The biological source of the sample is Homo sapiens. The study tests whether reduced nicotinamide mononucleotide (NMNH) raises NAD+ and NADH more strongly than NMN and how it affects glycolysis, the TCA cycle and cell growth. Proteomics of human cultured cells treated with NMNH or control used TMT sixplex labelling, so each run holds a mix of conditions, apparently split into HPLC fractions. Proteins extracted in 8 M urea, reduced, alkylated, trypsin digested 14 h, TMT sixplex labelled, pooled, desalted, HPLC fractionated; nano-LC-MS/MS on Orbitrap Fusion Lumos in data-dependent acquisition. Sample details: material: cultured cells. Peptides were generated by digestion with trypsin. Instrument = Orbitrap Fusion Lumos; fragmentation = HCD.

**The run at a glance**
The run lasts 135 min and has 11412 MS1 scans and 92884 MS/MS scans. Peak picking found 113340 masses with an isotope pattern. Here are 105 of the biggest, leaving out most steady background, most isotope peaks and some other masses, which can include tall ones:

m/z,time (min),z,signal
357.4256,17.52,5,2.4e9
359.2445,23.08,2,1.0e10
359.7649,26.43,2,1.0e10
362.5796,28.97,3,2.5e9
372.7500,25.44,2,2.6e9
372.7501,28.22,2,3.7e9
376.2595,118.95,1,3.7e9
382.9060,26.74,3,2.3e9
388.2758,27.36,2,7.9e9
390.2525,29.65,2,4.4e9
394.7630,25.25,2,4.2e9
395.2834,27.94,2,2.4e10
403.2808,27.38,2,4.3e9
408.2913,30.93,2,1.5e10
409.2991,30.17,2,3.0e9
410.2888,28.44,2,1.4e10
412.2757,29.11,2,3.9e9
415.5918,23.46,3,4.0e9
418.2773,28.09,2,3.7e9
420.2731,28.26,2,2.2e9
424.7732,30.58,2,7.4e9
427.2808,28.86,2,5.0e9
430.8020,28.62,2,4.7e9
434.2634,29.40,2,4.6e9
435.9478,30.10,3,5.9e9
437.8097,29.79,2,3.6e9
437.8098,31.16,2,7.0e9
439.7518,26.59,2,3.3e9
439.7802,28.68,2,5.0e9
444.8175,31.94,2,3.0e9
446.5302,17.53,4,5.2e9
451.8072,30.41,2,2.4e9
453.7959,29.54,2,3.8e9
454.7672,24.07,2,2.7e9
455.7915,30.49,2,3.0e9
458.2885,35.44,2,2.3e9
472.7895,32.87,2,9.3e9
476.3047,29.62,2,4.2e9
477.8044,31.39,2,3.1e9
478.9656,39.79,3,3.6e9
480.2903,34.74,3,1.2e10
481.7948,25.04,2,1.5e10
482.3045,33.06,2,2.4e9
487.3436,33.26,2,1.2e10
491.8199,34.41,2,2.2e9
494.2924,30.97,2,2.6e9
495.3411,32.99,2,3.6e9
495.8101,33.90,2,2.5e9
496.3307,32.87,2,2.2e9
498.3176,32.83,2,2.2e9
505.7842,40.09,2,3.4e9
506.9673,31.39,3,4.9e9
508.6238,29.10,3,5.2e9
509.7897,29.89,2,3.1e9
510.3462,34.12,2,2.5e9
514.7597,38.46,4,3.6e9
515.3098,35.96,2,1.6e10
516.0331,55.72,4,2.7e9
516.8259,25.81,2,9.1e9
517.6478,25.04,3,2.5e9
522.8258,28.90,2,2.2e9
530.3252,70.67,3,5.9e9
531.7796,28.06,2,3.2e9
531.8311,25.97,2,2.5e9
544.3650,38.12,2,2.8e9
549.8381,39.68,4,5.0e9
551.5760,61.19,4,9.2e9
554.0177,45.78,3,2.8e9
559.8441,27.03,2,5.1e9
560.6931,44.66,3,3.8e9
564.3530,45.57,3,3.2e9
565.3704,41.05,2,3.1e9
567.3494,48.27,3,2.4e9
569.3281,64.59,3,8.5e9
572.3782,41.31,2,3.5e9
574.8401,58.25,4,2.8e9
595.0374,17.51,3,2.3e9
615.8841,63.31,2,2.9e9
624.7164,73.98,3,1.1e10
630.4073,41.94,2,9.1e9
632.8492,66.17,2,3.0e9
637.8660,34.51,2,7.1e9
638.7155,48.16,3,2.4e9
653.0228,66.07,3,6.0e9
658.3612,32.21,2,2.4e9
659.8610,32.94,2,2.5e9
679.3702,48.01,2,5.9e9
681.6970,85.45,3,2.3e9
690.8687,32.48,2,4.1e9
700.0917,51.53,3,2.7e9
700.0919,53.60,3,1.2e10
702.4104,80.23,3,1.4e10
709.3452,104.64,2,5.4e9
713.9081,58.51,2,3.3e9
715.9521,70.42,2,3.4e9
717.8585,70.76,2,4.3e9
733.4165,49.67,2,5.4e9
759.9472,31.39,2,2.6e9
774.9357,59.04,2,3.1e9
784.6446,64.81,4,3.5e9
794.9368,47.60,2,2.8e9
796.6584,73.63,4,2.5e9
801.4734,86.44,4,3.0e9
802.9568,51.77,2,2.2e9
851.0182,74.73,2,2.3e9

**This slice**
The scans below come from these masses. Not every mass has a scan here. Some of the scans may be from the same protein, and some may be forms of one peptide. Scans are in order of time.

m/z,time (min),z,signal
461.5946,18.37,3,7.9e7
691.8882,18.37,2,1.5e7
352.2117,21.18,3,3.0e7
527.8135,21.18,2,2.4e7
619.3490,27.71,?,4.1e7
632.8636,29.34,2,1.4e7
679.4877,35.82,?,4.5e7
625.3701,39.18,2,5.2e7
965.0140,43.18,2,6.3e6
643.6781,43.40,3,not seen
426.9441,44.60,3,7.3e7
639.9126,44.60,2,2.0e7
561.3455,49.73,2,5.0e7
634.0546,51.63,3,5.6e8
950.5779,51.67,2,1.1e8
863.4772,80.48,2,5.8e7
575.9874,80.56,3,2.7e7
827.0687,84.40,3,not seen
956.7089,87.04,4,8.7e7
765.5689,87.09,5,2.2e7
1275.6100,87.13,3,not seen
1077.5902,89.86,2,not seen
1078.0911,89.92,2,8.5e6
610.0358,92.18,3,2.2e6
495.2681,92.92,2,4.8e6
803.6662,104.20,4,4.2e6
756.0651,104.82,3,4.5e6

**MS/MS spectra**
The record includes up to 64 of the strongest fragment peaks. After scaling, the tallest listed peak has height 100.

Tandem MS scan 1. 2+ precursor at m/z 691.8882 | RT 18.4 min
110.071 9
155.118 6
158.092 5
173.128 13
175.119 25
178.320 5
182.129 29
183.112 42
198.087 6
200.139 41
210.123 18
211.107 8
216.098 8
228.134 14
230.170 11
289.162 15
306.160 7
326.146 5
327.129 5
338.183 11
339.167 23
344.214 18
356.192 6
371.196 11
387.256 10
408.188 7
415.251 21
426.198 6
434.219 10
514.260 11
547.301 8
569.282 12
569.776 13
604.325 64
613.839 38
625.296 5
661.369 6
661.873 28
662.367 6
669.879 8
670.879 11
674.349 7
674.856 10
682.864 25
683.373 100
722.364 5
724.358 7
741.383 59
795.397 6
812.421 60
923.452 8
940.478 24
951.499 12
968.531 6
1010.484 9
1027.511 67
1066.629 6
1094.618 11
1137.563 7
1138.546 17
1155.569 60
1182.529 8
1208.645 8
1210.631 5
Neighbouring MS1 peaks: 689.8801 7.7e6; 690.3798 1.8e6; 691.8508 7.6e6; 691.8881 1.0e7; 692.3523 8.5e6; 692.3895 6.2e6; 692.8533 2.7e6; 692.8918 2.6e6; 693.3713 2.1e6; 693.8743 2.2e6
Identified fragments: 175.119 -> y1 +R; 289.162 -> y2 +N; 338.183 -> y5^2 +RTE; 968.531 -> y8 +PPV; 344.214 -> b1 +[+229.1629]-N; 415.251 -> b2 +A; 1094.618 -> b8; 158.092 -> y1-17; 951.499 -> y8-17; 387.256 -> a2; 1066.629 -> a8; 683.373 -> precursor-17^2; 230.170 -> whole tag
Best candidate: [+229.1629]-NAPPVRTENR
Assignment confidence: very high

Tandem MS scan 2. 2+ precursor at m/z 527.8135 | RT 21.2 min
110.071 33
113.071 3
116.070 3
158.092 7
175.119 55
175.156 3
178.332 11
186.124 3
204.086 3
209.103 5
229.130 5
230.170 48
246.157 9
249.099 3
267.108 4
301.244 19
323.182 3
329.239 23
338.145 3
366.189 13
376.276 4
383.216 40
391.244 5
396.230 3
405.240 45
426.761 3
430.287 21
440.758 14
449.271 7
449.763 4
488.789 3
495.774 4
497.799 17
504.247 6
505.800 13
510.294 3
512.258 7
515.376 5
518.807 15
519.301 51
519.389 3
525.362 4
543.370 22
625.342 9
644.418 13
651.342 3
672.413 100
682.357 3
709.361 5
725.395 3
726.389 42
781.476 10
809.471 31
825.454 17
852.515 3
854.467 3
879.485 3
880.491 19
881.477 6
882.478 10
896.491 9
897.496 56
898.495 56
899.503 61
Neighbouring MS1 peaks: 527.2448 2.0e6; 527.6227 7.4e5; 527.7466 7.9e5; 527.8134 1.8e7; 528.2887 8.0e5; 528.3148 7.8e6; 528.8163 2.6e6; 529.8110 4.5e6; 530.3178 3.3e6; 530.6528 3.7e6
Identified fragments: 175.119 -> y1 +R; 246.157 -> y2 +A; 383.216 -> y3 +H; 512.258 -> y4 +E; 625.342 -> y5 +I; 726.389 -> y6 +T; 329.239 -> b1 +[+229.1629]-V; 430.287 -> b2 +T; 543.370 -> b3 +I; 672.413 -> b4 +E; 809.471 -> b5 +H; 405.240 -> b5^2; 440.758 -> b6^2 +A; 158.092 -> y1-17; 229.130 -> y2-17; 366.189 -> y3-17; 709.361 -> y6-17; 525.362 -> b3-18; 396.230 -> b5-18^2; 301.244 -> a1; 515.376 -> a3; 644.418 -> a4; 781.476 -> a5; 518.807 -> precursor-18^2; 519.301 -> precursor-17^2; 209.103 -> internal-HA; 249.099 -> internal-EH-18; 267.108 -> internal-EH; 338.145 -> internal-EHA; 110.071 -> H immonium; 230.170 -> whole tag
Best candidate: [+229.1629]-VTIEHAR
Assignment confidence: very high

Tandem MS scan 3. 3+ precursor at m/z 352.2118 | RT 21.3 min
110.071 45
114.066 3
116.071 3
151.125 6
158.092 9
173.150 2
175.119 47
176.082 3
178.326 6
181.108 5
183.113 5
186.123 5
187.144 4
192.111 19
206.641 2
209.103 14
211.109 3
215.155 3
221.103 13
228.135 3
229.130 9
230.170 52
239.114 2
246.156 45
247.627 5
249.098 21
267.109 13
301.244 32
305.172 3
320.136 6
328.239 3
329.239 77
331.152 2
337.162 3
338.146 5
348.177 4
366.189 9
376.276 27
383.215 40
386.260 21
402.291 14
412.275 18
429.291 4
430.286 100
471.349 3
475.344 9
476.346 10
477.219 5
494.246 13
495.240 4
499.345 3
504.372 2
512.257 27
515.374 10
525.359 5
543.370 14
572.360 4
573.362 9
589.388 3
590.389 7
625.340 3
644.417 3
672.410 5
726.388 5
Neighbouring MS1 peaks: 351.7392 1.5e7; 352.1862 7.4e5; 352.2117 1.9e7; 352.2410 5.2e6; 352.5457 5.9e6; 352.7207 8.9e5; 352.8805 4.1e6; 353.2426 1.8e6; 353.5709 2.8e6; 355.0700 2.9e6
The same neutral mass as scan 2, in a different charge state and at about the same time. Recurring here: scan 2's b3, b4, y1, y2, y3, y4, y5 and y6.
Identified fragments: 175.119 -> y1 +R; 246.156 -> y2 +A; 383.215 -> y3 +H; 192.111 -> y3^2; 512.257 -> y4 +E; 625.340 -> y5 +I; 726.388 -> y6 +T; 329.239 -> b1 +[+229.1629]-V; 430.286 -> b2 +T; 543.370 -> b3 +I; 672.410 -> b4 +E; 158.092 -> y1-17; 229.130 -> y2-17; 366.189 -> y3-17; 494.246 -> y4-18; 247.627 -> y4-18^2; 412.275 -> b2-18; 525.359 -> b3-18; 301.244 -> a1; 402.291 -> a2; 515.374 -> a3; 644.417 -> a4; 181.108 -> internal-HA-28; 209.103 -> internal-HA; 239.114 -> internal-EH-28; 249.098 -> internal-EH-18; 267.109 -> internal-EH; 320.136 -> internal-EHA-18; 338.146 -> internal-EHA; 110.071 -> H immonium; 230.170 -> whole tag
Best candidate: [+229.1629]-VTIEHAR
Assignment confidence: very high

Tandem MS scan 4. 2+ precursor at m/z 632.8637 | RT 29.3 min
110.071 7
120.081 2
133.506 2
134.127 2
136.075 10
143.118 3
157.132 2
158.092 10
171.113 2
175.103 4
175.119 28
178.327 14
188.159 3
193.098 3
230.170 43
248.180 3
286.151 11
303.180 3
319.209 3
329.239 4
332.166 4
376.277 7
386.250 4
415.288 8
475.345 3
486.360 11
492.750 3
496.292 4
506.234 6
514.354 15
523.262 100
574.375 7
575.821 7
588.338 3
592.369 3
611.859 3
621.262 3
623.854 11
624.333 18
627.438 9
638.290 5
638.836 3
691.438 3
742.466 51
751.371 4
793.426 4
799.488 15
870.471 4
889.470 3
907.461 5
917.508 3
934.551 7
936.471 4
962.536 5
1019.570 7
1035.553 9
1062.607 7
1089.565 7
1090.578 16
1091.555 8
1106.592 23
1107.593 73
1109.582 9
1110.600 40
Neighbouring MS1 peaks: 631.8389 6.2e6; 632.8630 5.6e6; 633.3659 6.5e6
Identified fragments: 175.119 -> y1 +R; 303.180 -> y3 +GA; 523.262 -> y5 +GY; 638.290 -> y6 +D; 751.371 -> y7 +L; 907.461 -> y9 +GV; 415.288 -> b2 +K[+229.1629]G; 514.354 -> b3 +V; 627.438 -> b4 +L; 742.466 -> b5 +D; 799.488 -> b6 +G; 1019.570 -> b8 +YG; 158.092 -> y1-17; 286.151 -> y3-17; 506.234 -> y5-17; 621.262 -> y6-17; 486.360 -> a3; 623.854 -> precursor-18^2; 136.075 -> Y immonium; 230.170 -> whole tag
Best candidate: K[+229.1629]GVLDGYGAR
Assignment confidence: moderate
Next best: [+229.1629]-KGVLDGYGAR (very low)

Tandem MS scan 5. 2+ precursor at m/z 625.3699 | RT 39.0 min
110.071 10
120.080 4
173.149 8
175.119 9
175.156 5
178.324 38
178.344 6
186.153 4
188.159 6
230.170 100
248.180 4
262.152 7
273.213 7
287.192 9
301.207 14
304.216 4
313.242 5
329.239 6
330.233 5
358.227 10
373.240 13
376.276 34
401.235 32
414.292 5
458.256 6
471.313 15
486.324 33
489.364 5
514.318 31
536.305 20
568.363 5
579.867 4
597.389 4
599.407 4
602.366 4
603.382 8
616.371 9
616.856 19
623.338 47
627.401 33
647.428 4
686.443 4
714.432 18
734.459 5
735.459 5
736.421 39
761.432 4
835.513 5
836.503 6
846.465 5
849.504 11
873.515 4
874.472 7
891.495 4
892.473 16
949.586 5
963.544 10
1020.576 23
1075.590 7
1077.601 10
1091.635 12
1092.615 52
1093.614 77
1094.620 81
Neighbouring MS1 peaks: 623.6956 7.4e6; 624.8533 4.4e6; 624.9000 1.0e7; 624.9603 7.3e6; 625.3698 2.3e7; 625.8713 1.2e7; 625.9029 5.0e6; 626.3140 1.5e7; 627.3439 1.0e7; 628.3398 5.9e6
Identified fragments: 376.276 -> y1 +K[+229.1629]; 536.305 -> y2 +C[+57.0215]; 623.338 -> y3 +S; 736.421 -> y4 +L; 849.504 -> y5 +I; 963.544 -> y6 +N; 287.192 -> b1 +[+229.1629]-G; 401.235 -> b2 +N; 514.318 -> b3 +I; 627.401 -> b4 +L; 714.432 -> b5 +S; 874.472 -> b6 +C[+57.0215]; 373.240 -> a2; 486.324 -> a3; 599.407 -> a4; 686.443 -> a5; 846.465 -> a6; 616.856 -> precursor-17^2; 230.170 -> whole tag
Best candidate: [+229.1629]-GNILSC[+57.0215]K[+229.1629]
Assignment confidence: very high

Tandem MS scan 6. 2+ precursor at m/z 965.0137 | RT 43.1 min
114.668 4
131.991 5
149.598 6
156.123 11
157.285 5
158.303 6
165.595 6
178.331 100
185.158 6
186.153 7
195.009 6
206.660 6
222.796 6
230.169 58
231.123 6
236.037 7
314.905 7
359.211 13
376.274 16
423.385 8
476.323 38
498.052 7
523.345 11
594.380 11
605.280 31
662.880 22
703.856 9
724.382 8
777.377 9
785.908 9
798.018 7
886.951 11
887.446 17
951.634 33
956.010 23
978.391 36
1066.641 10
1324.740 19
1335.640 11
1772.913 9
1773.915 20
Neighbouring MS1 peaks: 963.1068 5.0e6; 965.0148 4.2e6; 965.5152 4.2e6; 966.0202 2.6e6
Identified fragments: 376.274 -> y1 +K[+229.1629]; 523.345 -> y2 +F; 594.380 -> y3 +A; 951.634 -> y4 +K[+229.1629]; 1324.740 -> y7 +EED; 662.880 -> y7^2; 785.908 -> y9^2 +MD; 359.211 -> b1 +[+229.1629]-E; 605.280 -> b3 +MD; 978.391 -> b6 +EED; 1335.640 -> b7 +K[+229.1629]; 703.856 -> b8^2 +A; 777.377 -> b9^2 +F; 956.010 -> precursor-18^2; 230.169 -> whole tag
Best candidate: [+229.1629]-EMDEEDK[+229.1629]AFK[+229.1629]
Assignment confidence: very high

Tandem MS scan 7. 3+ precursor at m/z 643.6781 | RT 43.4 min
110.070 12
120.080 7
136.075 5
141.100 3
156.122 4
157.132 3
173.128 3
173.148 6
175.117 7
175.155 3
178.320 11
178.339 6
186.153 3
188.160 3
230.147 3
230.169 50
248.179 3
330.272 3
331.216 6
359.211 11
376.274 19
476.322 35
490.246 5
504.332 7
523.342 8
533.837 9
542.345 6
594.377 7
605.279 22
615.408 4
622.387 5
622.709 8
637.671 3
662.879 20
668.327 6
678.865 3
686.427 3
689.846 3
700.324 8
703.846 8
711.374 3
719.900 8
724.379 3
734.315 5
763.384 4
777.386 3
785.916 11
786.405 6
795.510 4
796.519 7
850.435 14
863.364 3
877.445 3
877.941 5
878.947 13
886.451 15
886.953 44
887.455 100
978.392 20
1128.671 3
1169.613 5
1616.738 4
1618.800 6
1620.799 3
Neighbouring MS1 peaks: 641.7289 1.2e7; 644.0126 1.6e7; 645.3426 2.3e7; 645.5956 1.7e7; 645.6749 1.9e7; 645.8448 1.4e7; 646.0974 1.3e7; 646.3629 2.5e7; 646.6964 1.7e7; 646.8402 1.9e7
The same neutral mass as scan 6, at another charge and at about the same time. Shared peaks include that scan's b6, b8^2, b9^2, y1, y2, y3, y7^2 and y9^2.
Identified fragments: 376.274 -> y1 +K[+229.1629]; 523.342 -> y2 +F; 594.377 -> y3 +A; 476.322 -> y4^2 +K[+229.1629]; 533.837 -> y5^2 +D; 662.879 -> y7^2 +EE; 785.916 -> y9^2 +MD; 359.211 -> b1 +[+229.1629]-E; 490.246 -> b2 +M; 605.279 -> b3 +D; 734.315 -> b4 +E; 863.364 -> b5 +E; 978.392 -> b6 +D; 668.327 -> b7^2 +K[+229.1629]; 703.846 -> b8^2 +A; 777.386 -> b9^2 +F; 331.216 -> a1; 637.671 -> precursor-18^3; 120.080 -> F immonium; 230.169 -> whole tag
Best candidate: [+229.1629]-EMDEEDK[+229.1629]AFK[+229.1629]
Assignment confidence: very high

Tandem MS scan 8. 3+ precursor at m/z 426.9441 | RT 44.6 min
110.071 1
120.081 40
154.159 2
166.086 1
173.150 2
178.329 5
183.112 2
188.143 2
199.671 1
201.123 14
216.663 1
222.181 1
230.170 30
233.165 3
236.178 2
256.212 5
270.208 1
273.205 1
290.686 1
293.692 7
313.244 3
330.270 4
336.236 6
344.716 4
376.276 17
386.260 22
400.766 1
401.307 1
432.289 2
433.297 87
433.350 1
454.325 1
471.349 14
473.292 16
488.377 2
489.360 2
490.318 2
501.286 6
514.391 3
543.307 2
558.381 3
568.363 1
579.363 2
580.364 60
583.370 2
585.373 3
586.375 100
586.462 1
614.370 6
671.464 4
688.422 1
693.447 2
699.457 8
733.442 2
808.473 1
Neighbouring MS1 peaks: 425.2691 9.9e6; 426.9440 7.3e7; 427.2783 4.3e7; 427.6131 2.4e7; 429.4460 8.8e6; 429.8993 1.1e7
Identified fragments: 376.276 -> y1 +K[+229.1629]; 433.297 -> y2 +G; 580.364 -> y3 +F; 290.686 -> y3^2; 693.447 -> y4 +L; 808.473 -> y5 +D; 583.370 -> y6^2 +K[+229.1629]; 471.349 -> b2 +LK[+229.1629]; 236.178 -> b2^2; 586.375 -> b3 +D; 293.692 -> b3^2; 699.457 -> b4 +L; 454.325 -> b2-17; 568.363 -> b3-18; 558.381 -> a3; 671.464 -> a4; 473.292 -> internal-K[+229.1629]D; 733.442 -> internal-K[+229.1629]DLF; 120.081 -> F immonium; 230.170 -> whole tag
Best candidate: LK[+229.1629]DLFGK[+229.1629]
Assignment confidence: very high

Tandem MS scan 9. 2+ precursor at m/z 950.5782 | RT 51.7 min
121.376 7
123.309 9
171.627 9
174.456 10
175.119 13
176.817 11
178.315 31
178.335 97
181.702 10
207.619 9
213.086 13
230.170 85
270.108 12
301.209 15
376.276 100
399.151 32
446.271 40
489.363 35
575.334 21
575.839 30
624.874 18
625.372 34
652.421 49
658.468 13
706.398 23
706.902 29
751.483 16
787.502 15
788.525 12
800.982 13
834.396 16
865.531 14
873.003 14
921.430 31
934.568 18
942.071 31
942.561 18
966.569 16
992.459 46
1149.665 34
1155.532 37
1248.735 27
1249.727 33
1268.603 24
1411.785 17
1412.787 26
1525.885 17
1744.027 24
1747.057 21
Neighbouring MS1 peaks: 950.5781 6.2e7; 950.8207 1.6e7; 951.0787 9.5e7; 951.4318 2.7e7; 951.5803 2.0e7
Identified fragments: 376.276 -> y1 +K[+229.1629]; 489.363 -> y2 +I; 652.421 -> y3 +Y; 751.483 -> y4 +V; 865.531 -> y5 +N; 966.569 -> y6 +T; 301.209 -> b1 +[+229.1629]-A; 658.468 -> b2 +K[+229.1629]; 787.502 -> b3 +E; 934.568 -> b4 +F; 1149.665 -> b6 +TN; 575.334 -> b6^2; 1248.735 -> b7 +V; 624.874 -> b7^2; 1411.785 -> b8 +Y; 706.398 -> b8^2; 942.071 -> precursor-17^2; 230.170 -> whole tag; 575.839 -> b6^2 M+1; 706.902 -> b8^2 M+1; 1412.787 -> b8 M+1
Best candidate: [+229.1629]-AK[+229.1629]EFTNVYIK[+229.1629]
Assignment confidence: very high

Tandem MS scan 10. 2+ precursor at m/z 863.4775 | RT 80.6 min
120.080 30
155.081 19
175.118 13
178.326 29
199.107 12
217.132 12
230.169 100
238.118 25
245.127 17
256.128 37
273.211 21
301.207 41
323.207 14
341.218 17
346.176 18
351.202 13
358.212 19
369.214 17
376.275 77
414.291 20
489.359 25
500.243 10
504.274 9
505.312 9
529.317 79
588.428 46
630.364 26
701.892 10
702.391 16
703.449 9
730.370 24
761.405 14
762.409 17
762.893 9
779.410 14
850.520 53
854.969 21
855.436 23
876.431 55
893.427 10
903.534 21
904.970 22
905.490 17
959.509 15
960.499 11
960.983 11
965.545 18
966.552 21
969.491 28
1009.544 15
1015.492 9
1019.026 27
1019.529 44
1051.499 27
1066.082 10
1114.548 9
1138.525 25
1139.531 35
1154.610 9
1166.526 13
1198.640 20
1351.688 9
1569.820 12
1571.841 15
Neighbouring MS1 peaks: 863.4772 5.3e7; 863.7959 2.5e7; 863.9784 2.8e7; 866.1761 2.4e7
Identified fragments: 376.275 -> y1 +K[+229.1629]; 489.359 -> y2 +I; 588.428 -> y3 +V; 703.449 -> y4 +D; 850.520 -> y5 +F; 965.545 -> y6 +N[+0.9840]; 301.207 -> b1 +[+229.1629]-A; 414.291 -> b2 +L; 529.317 -> b3 +D; 630.364 -> b4 +T; 761.405 -> b5 +M; 876.431 -> b6 +N[+0.9840]; 1138.525 -> b8 +FD; 273.211 -> a1; 854.969 -> precursor-17^2; 120.080 -> F immonium; 230.169 -> whole tag; 966.552 -> y6 M+1; 1139.531 -> b8 M+1
Best candidate: [+229.1629]-ALDTMN[+0.9840]FDVIK[+229.1629]
Assignment confidence: very high

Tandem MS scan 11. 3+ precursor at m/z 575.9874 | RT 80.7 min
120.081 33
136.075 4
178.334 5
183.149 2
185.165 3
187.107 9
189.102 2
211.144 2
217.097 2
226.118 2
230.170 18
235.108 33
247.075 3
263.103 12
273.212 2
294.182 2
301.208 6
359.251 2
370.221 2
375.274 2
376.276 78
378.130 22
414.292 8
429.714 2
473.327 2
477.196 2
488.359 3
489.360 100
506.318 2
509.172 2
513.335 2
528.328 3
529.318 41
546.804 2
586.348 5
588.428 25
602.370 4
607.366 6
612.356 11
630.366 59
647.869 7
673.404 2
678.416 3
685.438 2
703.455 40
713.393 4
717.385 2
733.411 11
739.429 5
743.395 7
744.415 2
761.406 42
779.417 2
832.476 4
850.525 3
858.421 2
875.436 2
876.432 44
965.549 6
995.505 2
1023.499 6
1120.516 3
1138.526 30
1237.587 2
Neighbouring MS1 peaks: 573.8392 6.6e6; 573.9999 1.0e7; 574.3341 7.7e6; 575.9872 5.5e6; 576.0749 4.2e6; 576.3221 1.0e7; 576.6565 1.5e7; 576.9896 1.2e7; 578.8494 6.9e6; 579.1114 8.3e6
Same neutral mass as scan 10, at another charge and at about the same time. Recurring here: that scan's b6, b8, y1, y2, y3, y4, y5 and y6.
Identified fragments: 376.276 -> y1 +K[+229.1629]; 489.360 -> y2 +I; 588.428 -> y3 +V; 703.455 -> y4 +D; 850.525 -> y5 +F; 965.549 -> y6 +N[+0.9840]; 301.208 -> b1 +[+229.1629]-A; 414.292 -> b2 +L; 529.318 -> b3 +D; 630.366 -> b4 +T; 761.406 -> b5 +M; 876.432 -> b6 +N[+0.9840]; 1023.499 -> b7 +F; 1138.526 -> b8 +D; 1237.587 -> b9 +V; 359.251 -> y1-17; 612.356 -> b4-18; 743.395 -> b5-18; 858.421 -> b6-18; 1120.516 -> b8-18; 273.212 -> a1; 602.370 -> a4; 733.411 -> a5; 995.505 -> a7; 235.108 -> internal-N[+0.9840]F-28; 247.075 -> internal-MN[+0.9840]; 263.103 -> internal-N[+0.9840]F; 378.130 -> internal-N[+0.9840]FD; 477.196 -> internal-N[+0.9840]FDV; 509.172 -> internal-MN[+0.9840]FD; 120.081 -> F immonium; 230.170 -> whole tag
Best candidate: [+229.1629]-ALDTMN[+0.9840]FDVIK[+229.1629]
Assignment confidence: very high

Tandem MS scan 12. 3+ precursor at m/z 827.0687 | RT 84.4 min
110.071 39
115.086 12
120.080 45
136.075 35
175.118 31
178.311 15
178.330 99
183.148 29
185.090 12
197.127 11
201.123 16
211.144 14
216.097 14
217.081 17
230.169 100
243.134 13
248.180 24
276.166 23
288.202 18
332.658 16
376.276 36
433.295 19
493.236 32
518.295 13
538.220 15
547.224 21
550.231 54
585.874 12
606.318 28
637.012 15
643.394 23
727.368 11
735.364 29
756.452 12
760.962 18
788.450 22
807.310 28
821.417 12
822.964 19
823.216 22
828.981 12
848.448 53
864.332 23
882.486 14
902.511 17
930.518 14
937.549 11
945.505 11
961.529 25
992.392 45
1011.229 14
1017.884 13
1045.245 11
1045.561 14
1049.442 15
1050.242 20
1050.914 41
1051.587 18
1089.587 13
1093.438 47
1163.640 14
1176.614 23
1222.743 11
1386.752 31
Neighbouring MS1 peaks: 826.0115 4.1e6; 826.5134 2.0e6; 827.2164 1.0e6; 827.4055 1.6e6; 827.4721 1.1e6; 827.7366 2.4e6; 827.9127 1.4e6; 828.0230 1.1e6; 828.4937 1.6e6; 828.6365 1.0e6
Identified fragments: 175.118 -> y1 +R; 493.236 -> y5; 606.318 -> y6 +L; 735.364 -> y7 +E; 848.448 -> y8 +L; 961.529 -> y9 +L; 1089.587 -> y10 +Q; 1176.614 -> y11 +S; 1386.752 -> y13 +PL; 550.231 -> b2 +[+229.1629]-C[+57.0215]C[+57.0215]; 807.310 -> b4 +PC[+57.0215]; 864.332 -> b5 +G; 992.392 -> b6 +Q; 1093.438 -> b7 +T; 230.169 -> whole tag
Best candidate: [+229.1629]-C[+57.0215]C[+57.0215]PC[+57.0215]GQTPLSQLLELGSSSR
Assignment confidence: very high

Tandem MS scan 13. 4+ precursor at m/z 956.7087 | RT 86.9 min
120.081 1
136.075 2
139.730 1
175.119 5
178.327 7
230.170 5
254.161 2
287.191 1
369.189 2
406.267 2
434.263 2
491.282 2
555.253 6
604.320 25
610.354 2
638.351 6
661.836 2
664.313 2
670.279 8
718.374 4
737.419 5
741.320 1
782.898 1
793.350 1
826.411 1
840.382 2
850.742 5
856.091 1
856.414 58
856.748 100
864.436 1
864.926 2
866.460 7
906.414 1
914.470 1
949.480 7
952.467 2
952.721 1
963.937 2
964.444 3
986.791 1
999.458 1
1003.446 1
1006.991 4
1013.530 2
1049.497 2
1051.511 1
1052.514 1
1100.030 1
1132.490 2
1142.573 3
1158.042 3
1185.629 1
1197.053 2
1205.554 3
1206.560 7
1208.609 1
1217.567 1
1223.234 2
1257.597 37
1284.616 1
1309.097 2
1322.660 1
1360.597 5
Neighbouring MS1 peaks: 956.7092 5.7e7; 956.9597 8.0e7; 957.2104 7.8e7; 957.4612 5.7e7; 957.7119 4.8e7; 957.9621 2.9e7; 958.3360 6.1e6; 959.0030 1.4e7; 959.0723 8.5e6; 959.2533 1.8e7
Identified fragments: 175.119 -> y1 +R; 664.313 -> y5; 793.350 -> y6 +E; 604.320 -> y8^2 +GK[+229.1629]; 1322.660 -> y9 +D; 661.836 -> y9^2; 718.374 -> y10^2 +L; 782.898 -> y11^2 +E; 864.436 -> y12^2 +Y; 949.480 -> y14^2 +AV; 1006.991 -> y15^2 +D; 1100.030 -> y17^2 +AD; 856.414 -> y20^3 +PRD; 986.791 -> y23^3 +FED; 287.191 -> b1 +[+229.1629]-G; 434.263 -> b2 +F; 491.282 -> b3 +G; 638.351 -> b4 +F; 737.419 -> b5 +V; 866.460 -> b6 +E; 1013.530 -> b7 +F; 1142.573 -> b8 +E; 1257.597 -> b9 +D; 906.414 -> b14^2; 963.937 -> b15^2 +D; 999.458 -> b16^2 +A; 1309.097 -> b21^2; 406.267 -> a2; 610.354 -> a4; 254.161 -> internal-PR; 369.189 -> internal-DPR; 555.253 -> internal-PRDAD; 670.279 -> internal-PRDADD; 120.081 -> F immonium; 136.075 -> Y immonium; 230.170 -> whole tag; 856.748 -> y20^3 M+1; 964.444 -> b15^2 M+1
Best candidate: [+229.1629]-GFGFVEFEDPRDADDAVYELDGK[+229.1629]ELC[+57.0215]SER
Assignment confidence: very high

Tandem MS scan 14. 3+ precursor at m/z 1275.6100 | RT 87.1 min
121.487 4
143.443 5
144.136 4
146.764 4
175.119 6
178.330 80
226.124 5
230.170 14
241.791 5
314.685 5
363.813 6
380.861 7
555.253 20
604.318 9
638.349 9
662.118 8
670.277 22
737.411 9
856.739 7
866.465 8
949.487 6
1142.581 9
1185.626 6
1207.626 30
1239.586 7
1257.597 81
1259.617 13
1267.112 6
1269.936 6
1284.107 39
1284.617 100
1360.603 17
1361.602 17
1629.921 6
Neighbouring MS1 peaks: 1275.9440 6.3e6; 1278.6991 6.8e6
Identified fragments: 175.119 -> y1 +R; 1207.626 -> y8; 604.318 -> y8^2; 949.487 -> y14^2; 1284.107 -> y20^2; 638.349 -> b4; 737.411 -> b5 +V; 866.465 -> b6 +E; 1142.581 -> b8 +FE; 1257.597 -> b9 +D; 1239.586 -> b9-18; 555.253 -> internal-PRDAD; 670.277 -> internal-PRDADD; 230.170 -> whole tag; 1284.617 -> y20^2 M+1
Best candidate: [+229.1629]-GFGFVEFEDPRDADDAVYELDGK[+229.1629]ELC[+57.0215]SER via the M+1 peak
Assignment confidence: high

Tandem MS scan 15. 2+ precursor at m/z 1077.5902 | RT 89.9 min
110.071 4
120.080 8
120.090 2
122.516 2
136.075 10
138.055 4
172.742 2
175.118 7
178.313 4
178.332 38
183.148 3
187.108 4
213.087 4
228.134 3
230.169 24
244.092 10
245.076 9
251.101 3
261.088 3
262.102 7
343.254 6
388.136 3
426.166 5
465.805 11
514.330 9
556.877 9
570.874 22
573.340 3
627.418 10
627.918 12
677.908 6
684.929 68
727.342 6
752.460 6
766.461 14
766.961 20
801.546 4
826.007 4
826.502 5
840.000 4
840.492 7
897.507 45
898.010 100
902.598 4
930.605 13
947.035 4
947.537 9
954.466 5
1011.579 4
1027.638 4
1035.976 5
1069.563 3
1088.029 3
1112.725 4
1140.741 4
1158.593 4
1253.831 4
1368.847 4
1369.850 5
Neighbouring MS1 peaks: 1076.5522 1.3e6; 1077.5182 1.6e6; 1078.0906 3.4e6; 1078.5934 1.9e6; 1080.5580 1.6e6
Identified fragments: 262.102 -> y2 +QD; 343.254 -> b1 +[+229.1629]-I; 801.546 -> b3 +TK[+229.1629]; 930.605 -> b4 +E; 1027.638 -> b5 +P; 1140.741 -> b6 +I; 1253.831 -> b7 +I; 627.418 -> b7^2; 1368.847 -> b8 +D; 684.929 -> b8^2; 766.461 -> b9^2 +Y; 840.000 -> b10^2 +F; 897.507 -> b11^2 +D; 947.035 -> b12^2 +V; 244.092 -> y2-18; 245.076 -> y2-17; 426.166 -> internal-DYF; 120.080 -> F immonium; 136.075 -> Y immonium; 230.169 -> whole tag; 627.918 -> b7^2 M+1; 766.961 -> b9^2 M+1; 1369.850 -> b8 M+1
Best candidate: [+229.1629]-ITK[+229.1629]EPIIDYFDVQD
Assignment confidence: very high

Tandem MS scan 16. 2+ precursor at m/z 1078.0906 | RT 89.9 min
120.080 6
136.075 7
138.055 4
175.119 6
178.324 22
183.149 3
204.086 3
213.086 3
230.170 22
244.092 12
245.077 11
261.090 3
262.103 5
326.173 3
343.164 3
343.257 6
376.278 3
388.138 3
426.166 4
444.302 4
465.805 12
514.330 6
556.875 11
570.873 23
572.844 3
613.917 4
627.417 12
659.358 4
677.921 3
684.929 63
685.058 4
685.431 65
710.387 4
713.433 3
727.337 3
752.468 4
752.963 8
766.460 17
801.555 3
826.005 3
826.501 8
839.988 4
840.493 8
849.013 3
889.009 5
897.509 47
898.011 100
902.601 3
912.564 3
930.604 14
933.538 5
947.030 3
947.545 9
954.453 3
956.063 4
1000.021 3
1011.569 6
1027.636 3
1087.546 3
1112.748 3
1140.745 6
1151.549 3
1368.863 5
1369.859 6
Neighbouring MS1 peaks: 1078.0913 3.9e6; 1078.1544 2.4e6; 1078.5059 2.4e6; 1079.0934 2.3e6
Identified fragments: 262.103 -> y2 +QD; 343.257 -> b1 +[+229.1629]-I; 444.302 -> b2 +T; 801.555 -> b3 +K[+229.1629]; 930.604 -> b4 +E; 1027.636 -> b5 +P; 1140.745 -> b6 +I; 627.417 -> b7^2 +I; 1368.863 -> b8 +D; 684.929 -> b8^2; 766.460 -> b9^2 +Y; 839.988 -> b10^2 +F; 897.509 -> b11^2 +D; 947.030 -> b12^2 +V; 244.092 -> y2-18; 245.077 -> y2-17; 343.164 -> y3-18; 889.009 -> b11-17^2; 1112.748 -> a6; 426.166 -> internal-DYF; 120.080 -> F immonium; 136.075 -> Y immonium; 230.170 -> whole tag; 685.431 -> b8^2 M+1; 840.493 -> b10^2 M+1; 898.011 -> b11^2 M+1; 1369.859 -> b8 M+1
Best candidate: [+229.1629]-ITK[+229.1629]EPIIDYFDVQD via the M+1 peak
Assignment confidence: very high

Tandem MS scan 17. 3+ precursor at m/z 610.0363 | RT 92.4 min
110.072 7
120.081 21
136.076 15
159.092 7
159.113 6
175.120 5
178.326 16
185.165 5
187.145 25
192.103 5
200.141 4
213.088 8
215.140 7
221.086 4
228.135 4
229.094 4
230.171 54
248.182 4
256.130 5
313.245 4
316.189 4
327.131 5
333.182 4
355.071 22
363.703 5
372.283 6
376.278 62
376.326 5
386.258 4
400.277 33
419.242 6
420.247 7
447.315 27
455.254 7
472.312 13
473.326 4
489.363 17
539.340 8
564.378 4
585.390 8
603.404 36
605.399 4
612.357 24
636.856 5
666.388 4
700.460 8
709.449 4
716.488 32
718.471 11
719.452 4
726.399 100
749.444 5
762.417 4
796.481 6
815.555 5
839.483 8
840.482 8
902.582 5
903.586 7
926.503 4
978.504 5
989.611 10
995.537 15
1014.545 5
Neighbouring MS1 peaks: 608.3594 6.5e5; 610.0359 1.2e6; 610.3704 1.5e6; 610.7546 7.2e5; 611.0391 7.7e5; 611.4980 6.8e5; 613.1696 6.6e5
Identified fragments: 489.363 -> y2 +K[+229.1629]L; 603.404 -> y3 +N; 716.488 -> y4 +L; 815.555 -> y5 +V; 902.582 -> y6 +S; 989.611 -> y7 +S; 666.388 -> y10^2 +DNI; 400.277 -> b2 +[+229.1629]-GL; 612.357 -> b4 +PD; 726.399 -> b5 +N; 839.483 -> b6 +I; 926.503 -> b7 +S; 585.390 -> y3-18; 995.537 -> b8-18; 840.482 -> b12-17^2; 372.283 -> a2; 327.131 -> internal-PDN; 230.171 -> whole tag
Best candidate: [+229.1629]-GLPDNISSVLNK[+229.1629]L
Assignment confidence: very high

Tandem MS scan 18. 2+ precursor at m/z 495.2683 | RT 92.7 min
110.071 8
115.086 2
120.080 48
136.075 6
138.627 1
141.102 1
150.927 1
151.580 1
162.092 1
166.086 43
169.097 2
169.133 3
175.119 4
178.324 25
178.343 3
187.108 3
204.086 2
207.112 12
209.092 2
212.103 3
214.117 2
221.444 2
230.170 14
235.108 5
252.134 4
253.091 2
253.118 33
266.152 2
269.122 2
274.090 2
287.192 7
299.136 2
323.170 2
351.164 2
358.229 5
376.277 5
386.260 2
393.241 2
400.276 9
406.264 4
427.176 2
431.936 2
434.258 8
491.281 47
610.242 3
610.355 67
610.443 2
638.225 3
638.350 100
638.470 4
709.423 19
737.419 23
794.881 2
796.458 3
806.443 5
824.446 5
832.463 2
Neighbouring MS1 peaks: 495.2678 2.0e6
Identified fragments: 166.086 -> y1 +F; 253.118 -> y2 +S; 287.192 -> b1 +[+229.1629]-G; 434.258 -> b2 +F; 491.281 -> b3 +G; 638.350 -> b4 +F; 737.419 -> b5 +V; 824.446 -> b6 +S; 235.108 -> y2-18; 806.443 -> b6-18; 406.264 -> a2; 610.355 -> a4; 709.423 -> a5; 796.458 -> a6; 169.097 -> internal-VS-18; 187.108 -> internal-VS; 120.080 -> F immonium; 230.170 -> whole tag
Best candidate: [+229.1629]-GFGFVSF
Assignment confidence: very high

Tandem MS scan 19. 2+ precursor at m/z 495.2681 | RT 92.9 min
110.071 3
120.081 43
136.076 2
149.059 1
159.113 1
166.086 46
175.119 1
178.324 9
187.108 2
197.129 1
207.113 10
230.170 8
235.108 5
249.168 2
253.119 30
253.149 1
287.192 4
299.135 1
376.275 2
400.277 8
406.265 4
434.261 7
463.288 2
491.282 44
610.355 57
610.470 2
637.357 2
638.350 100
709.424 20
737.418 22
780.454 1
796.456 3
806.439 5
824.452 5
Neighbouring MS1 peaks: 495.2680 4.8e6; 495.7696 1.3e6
The same precursor as scan 18 and at about the same time. Shared peaks include that scan's b1, b2, b3, b4, b5, b6, y1 and y2.
Identified fragments: 166.086 -> y1 +F; 253.119 -> y2 +S; 287.192 -> b1 +[+229.1629]-G; 434.261 -> b2 +F; 491.282 -> b3 +G; 638.350 -> b4 +F; 737.418 -> b5 +V; 824.452 -> b6 +S; 235.108 -> y2-18; 806.439 -> b6-18; 406.265 -> a2; 463.288 -> a3; 610.355 -> a4; 709.424 -> a5; 796.456 -> a6; 159.113 -> internal-VS-28; 187.108 -> internal-VS; 120.081 -> F immonium; 230.170 -> whole tag
Best candidate: [+229.1629]-GFGFVSF
Assignment confidence: very high

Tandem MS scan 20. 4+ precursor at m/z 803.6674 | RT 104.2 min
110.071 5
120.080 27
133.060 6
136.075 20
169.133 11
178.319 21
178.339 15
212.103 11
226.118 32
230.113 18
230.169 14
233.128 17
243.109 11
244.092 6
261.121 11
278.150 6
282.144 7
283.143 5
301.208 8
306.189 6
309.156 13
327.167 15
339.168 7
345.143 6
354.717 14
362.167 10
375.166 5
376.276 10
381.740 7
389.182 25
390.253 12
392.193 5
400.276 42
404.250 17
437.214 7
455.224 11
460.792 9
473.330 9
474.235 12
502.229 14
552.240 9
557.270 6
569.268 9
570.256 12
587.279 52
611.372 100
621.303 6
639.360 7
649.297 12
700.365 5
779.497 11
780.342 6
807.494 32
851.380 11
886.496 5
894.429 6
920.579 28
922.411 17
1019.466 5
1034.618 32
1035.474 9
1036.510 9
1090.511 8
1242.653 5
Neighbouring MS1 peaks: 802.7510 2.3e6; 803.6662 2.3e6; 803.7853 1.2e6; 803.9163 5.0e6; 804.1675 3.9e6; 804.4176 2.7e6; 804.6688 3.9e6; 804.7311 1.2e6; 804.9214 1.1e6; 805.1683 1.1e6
Identified fragments: 133.060 -> y1 +N; 261.121 -> y2 +Q; 362.167 -> y3 +T; 587.279 -> y5 +PQ; 700.365 -> y6 +I; 301.208 -> b1 +[+229.1629]-A; 400.276 -> b2 +V; 611.372 -> b4 +PN; 807.494 -> b6 +PV; 920.579 -> b7 +I; 1034.618 -> b8 +N; 243.109 -> y2-18; 244.092 -> y2-17; 345.143 -> y3-17; 569.268 -> y5-18; 570.256 -> y5-17; 779.497 -> a6; 212.103 -> internal-PN; 226.118 -> internal-QP; 230.113 -> internal-QT; 282.144 -> internal-PPS; 309.156 -> internal-PNP; 327.167 -> internal-PQT; 339.168 -> internal-PPSG; 375.166 -> internal-NPY; 389.182 -> internal-PYQ; 455.224 -> internal-PQTQ; 502.229 -> internal-PPSGY; 557.270 -> internal-PYQPA; 649.297 -> internal-PPSGYF; 120.080 -> F immonium; 136.075 -> Y immonium; 230.169 -> whole tag
Best candidate: [+229.1629]-AVPNPVINPYQPAPPSGYFMAAIPQTQN
Assignment confidence: high

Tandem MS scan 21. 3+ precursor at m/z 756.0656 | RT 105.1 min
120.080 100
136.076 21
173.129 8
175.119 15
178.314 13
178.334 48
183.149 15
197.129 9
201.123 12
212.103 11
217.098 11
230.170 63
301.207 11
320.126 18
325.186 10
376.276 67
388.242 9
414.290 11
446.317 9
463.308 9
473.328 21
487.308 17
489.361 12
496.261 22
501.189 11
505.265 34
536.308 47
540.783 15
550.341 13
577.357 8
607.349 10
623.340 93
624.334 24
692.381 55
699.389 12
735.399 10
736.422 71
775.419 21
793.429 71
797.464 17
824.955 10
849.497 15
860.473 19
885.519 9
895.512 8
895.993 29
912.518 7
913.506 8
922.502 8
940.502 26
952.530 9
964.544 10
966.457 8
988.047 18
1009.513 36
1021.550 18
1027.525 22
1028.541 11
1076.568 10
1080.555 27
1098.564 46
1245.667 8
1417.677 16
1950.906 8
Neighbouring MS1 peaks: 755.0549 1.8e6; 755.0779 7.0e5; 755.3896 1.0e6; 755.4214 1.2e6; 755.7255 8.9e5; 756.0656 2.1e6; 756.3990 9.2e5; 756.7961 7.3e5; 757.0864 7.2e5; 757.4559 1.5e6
Relative to scan 5, the neutral mass is about 1016.45 Da heavier. Shared peaks include scan 5's y1, y2, y3, y4 and y5. Moved by the same mass: that scan's b2 to 1417.677 (b11 here).
Identified fragments: 376.276 -> y1 +K[+229.1629]; 536.308 -> y2 +C[+57.0215]; 623.340 -> y3 +S; 736.422 -> y4 +L; 849.497 -> y5 +I; 964.544 -> y6 +N[+0.9840]; 1021.550 -> y7 +G; 301.207 -> b1 +[+229.1629]-A; 414.290 -> b2 +L; 577.357 -> b3 +Y; 692.381 -> b4 +D; 793.429 -> b5 +T; 940.502 -> b6 +F; 1027.525 -> b7 +S; 1098.564 -> b8 +A; 1417.677 -> b11 +FGN[+0.9840]; 775.419 -> b5-18; 1009.513 -> b7-18; 1080.555 -> b8-18; 173.129 -> internal-LS-28; 201.123 -> internal-LS; 320.126 -> internal-FGN[+0.9840]; 120.080 -> F immonium; 136.076 -> Y immonium; 230.170 -> whole tag
Best candidate: [+229.1629]-ALYDTFSAFGN[+0.9840]ILSC[+57.0215]K[+229.1629]
Assignment confidence: very high

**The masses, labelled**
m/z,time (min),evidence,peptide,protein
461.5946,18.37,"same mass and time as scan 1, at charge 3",[+229.1629]-NAPPVRTENR,SRSF5
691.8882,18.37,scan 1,[+229.1629]-NAPPVRTENR,SRSF5
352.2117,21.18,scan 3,[+229.1629]-VTIEHAR,SRSF5
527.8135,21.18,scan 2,[+229.1629]-VTIEHAR,SRSF5
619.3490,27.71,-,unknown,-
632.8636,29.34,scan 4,K[+229.1629]GVLDGYGAR (site uncertain),NFX1
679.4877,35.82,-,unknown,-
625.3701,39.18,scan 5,[+229.1629]-GNILSC[+57.0215]K[+229.1629],PABPC1 (or a close relative)
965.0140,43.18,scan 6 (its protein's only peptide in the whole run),[+229.1629]-EMDEEDK[+229.1629]AFK[+229.1629],TMA7 (rests on one peptide)
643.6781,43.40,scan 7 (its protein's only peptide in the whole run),[+229.1629]-EMDEEDK[+229.1629]AFK[+229.1629],TMA7 (rests on one peptide)
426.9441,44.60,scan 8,LK[+229.1629]DLFGK[+229.1629],PABPC1 (or a close relative)
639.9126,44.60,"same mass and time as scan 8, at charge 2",LK[+229.1629]DLFGK[+229.1629],PABPC1 (or a close relative)
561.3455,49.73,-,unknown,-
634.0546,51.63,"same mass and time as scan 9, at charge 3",[+229.1629]-AK[+229.1629]EFTNVYIK[+229.1629],PABPC1 (or a close relative)
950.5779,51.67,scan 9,[+229.1629]-AK[+229.1629]EFTNVYIK[+229.1629],PABPC1 (or a close relative)
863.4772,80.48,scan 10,[+229.1629]-ALDTMN[+0.9840]FDVIK[+229.1629],PABPC1 (or a close relative)
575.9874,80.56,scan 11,[+229.1629]-ALDTMN[+0.9840]FDVIK[+229.1629],PABPC1 (or a close relative)
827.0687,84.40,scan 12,[+229.1629]-C[+57.0215]C[+57.0215]PC[+57.0215]GQTPLSQLLELGSSSR,NFX1
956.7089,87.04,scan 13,[+229.1629]-GFGFVEFEDPRDADDAVYELDGK[+229.1629]ELC[+57.0215]SER,SRSF5
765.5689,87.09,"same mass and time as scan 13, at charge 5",[+229.1629]-GFGFVEFEDPRDADDAVYELDGK[+229.1629]ELC[+57.0215]SER,SRSF5
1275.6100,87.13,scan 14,[+229.1629]-GFGFVEFEDPRDADDAVYELDGK[+229.1629]ELC[+57.0215]SER via the M+1 peak,SRSF5
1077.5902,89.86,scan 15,[+229.1629]-ITK[+229.1629]EPIIDYFDVQD,NFX1
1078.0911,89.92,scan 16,[+229.1629]-ITK[+229.1629]EPIIDYFDVQD via the M+1 peak,NFX1
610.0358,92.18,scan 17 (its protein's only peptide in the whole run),[+229.1629]-GLPDNISSVLNK[+229.1629]L,UGP2 (rests on one peptide)
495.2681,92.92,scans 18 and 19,[+229.1629]-GFGFVSF,PABPC1 (or a close relative)
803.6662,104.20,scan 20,[+229.1629]-AVPNPVINPYQPAPPSGYFMAAIPQTQN,PABPC1
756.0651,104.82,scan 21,[+229.1629]-ALYDTFSAFGN[+0.9840]ILSC[+57.0215]K[+229.1629],PABPC1 (or a close relative)

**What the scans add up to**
- Scans 1, 2, 3, 13 and 14: 3 peptides of Serine/arginine-rich splicing factor 5 (SRSF5, Q13243). These scans cover residues 38-73 and 100-109 of its 272 residues.
- Scans 4, 12, 15 and 16: 3 peptides of Transcriptional repressor NF-X1 (NFX1, Q12986). These scans cover residues 225-234, 593-612 and 1107-1120 of its 1120 residues.
- Scans 5, 8, 9, 10, 11, 18, 19, 20 and 21: 7 peptides of Polyadenylate-binding protein 1 (PABPC1, P11940). These scans cover residues 68-78, 114-129, 187-196, 207-213, 232-238 and 391-418 of its 636 residues. 6 of the peptides could also come from a close relative.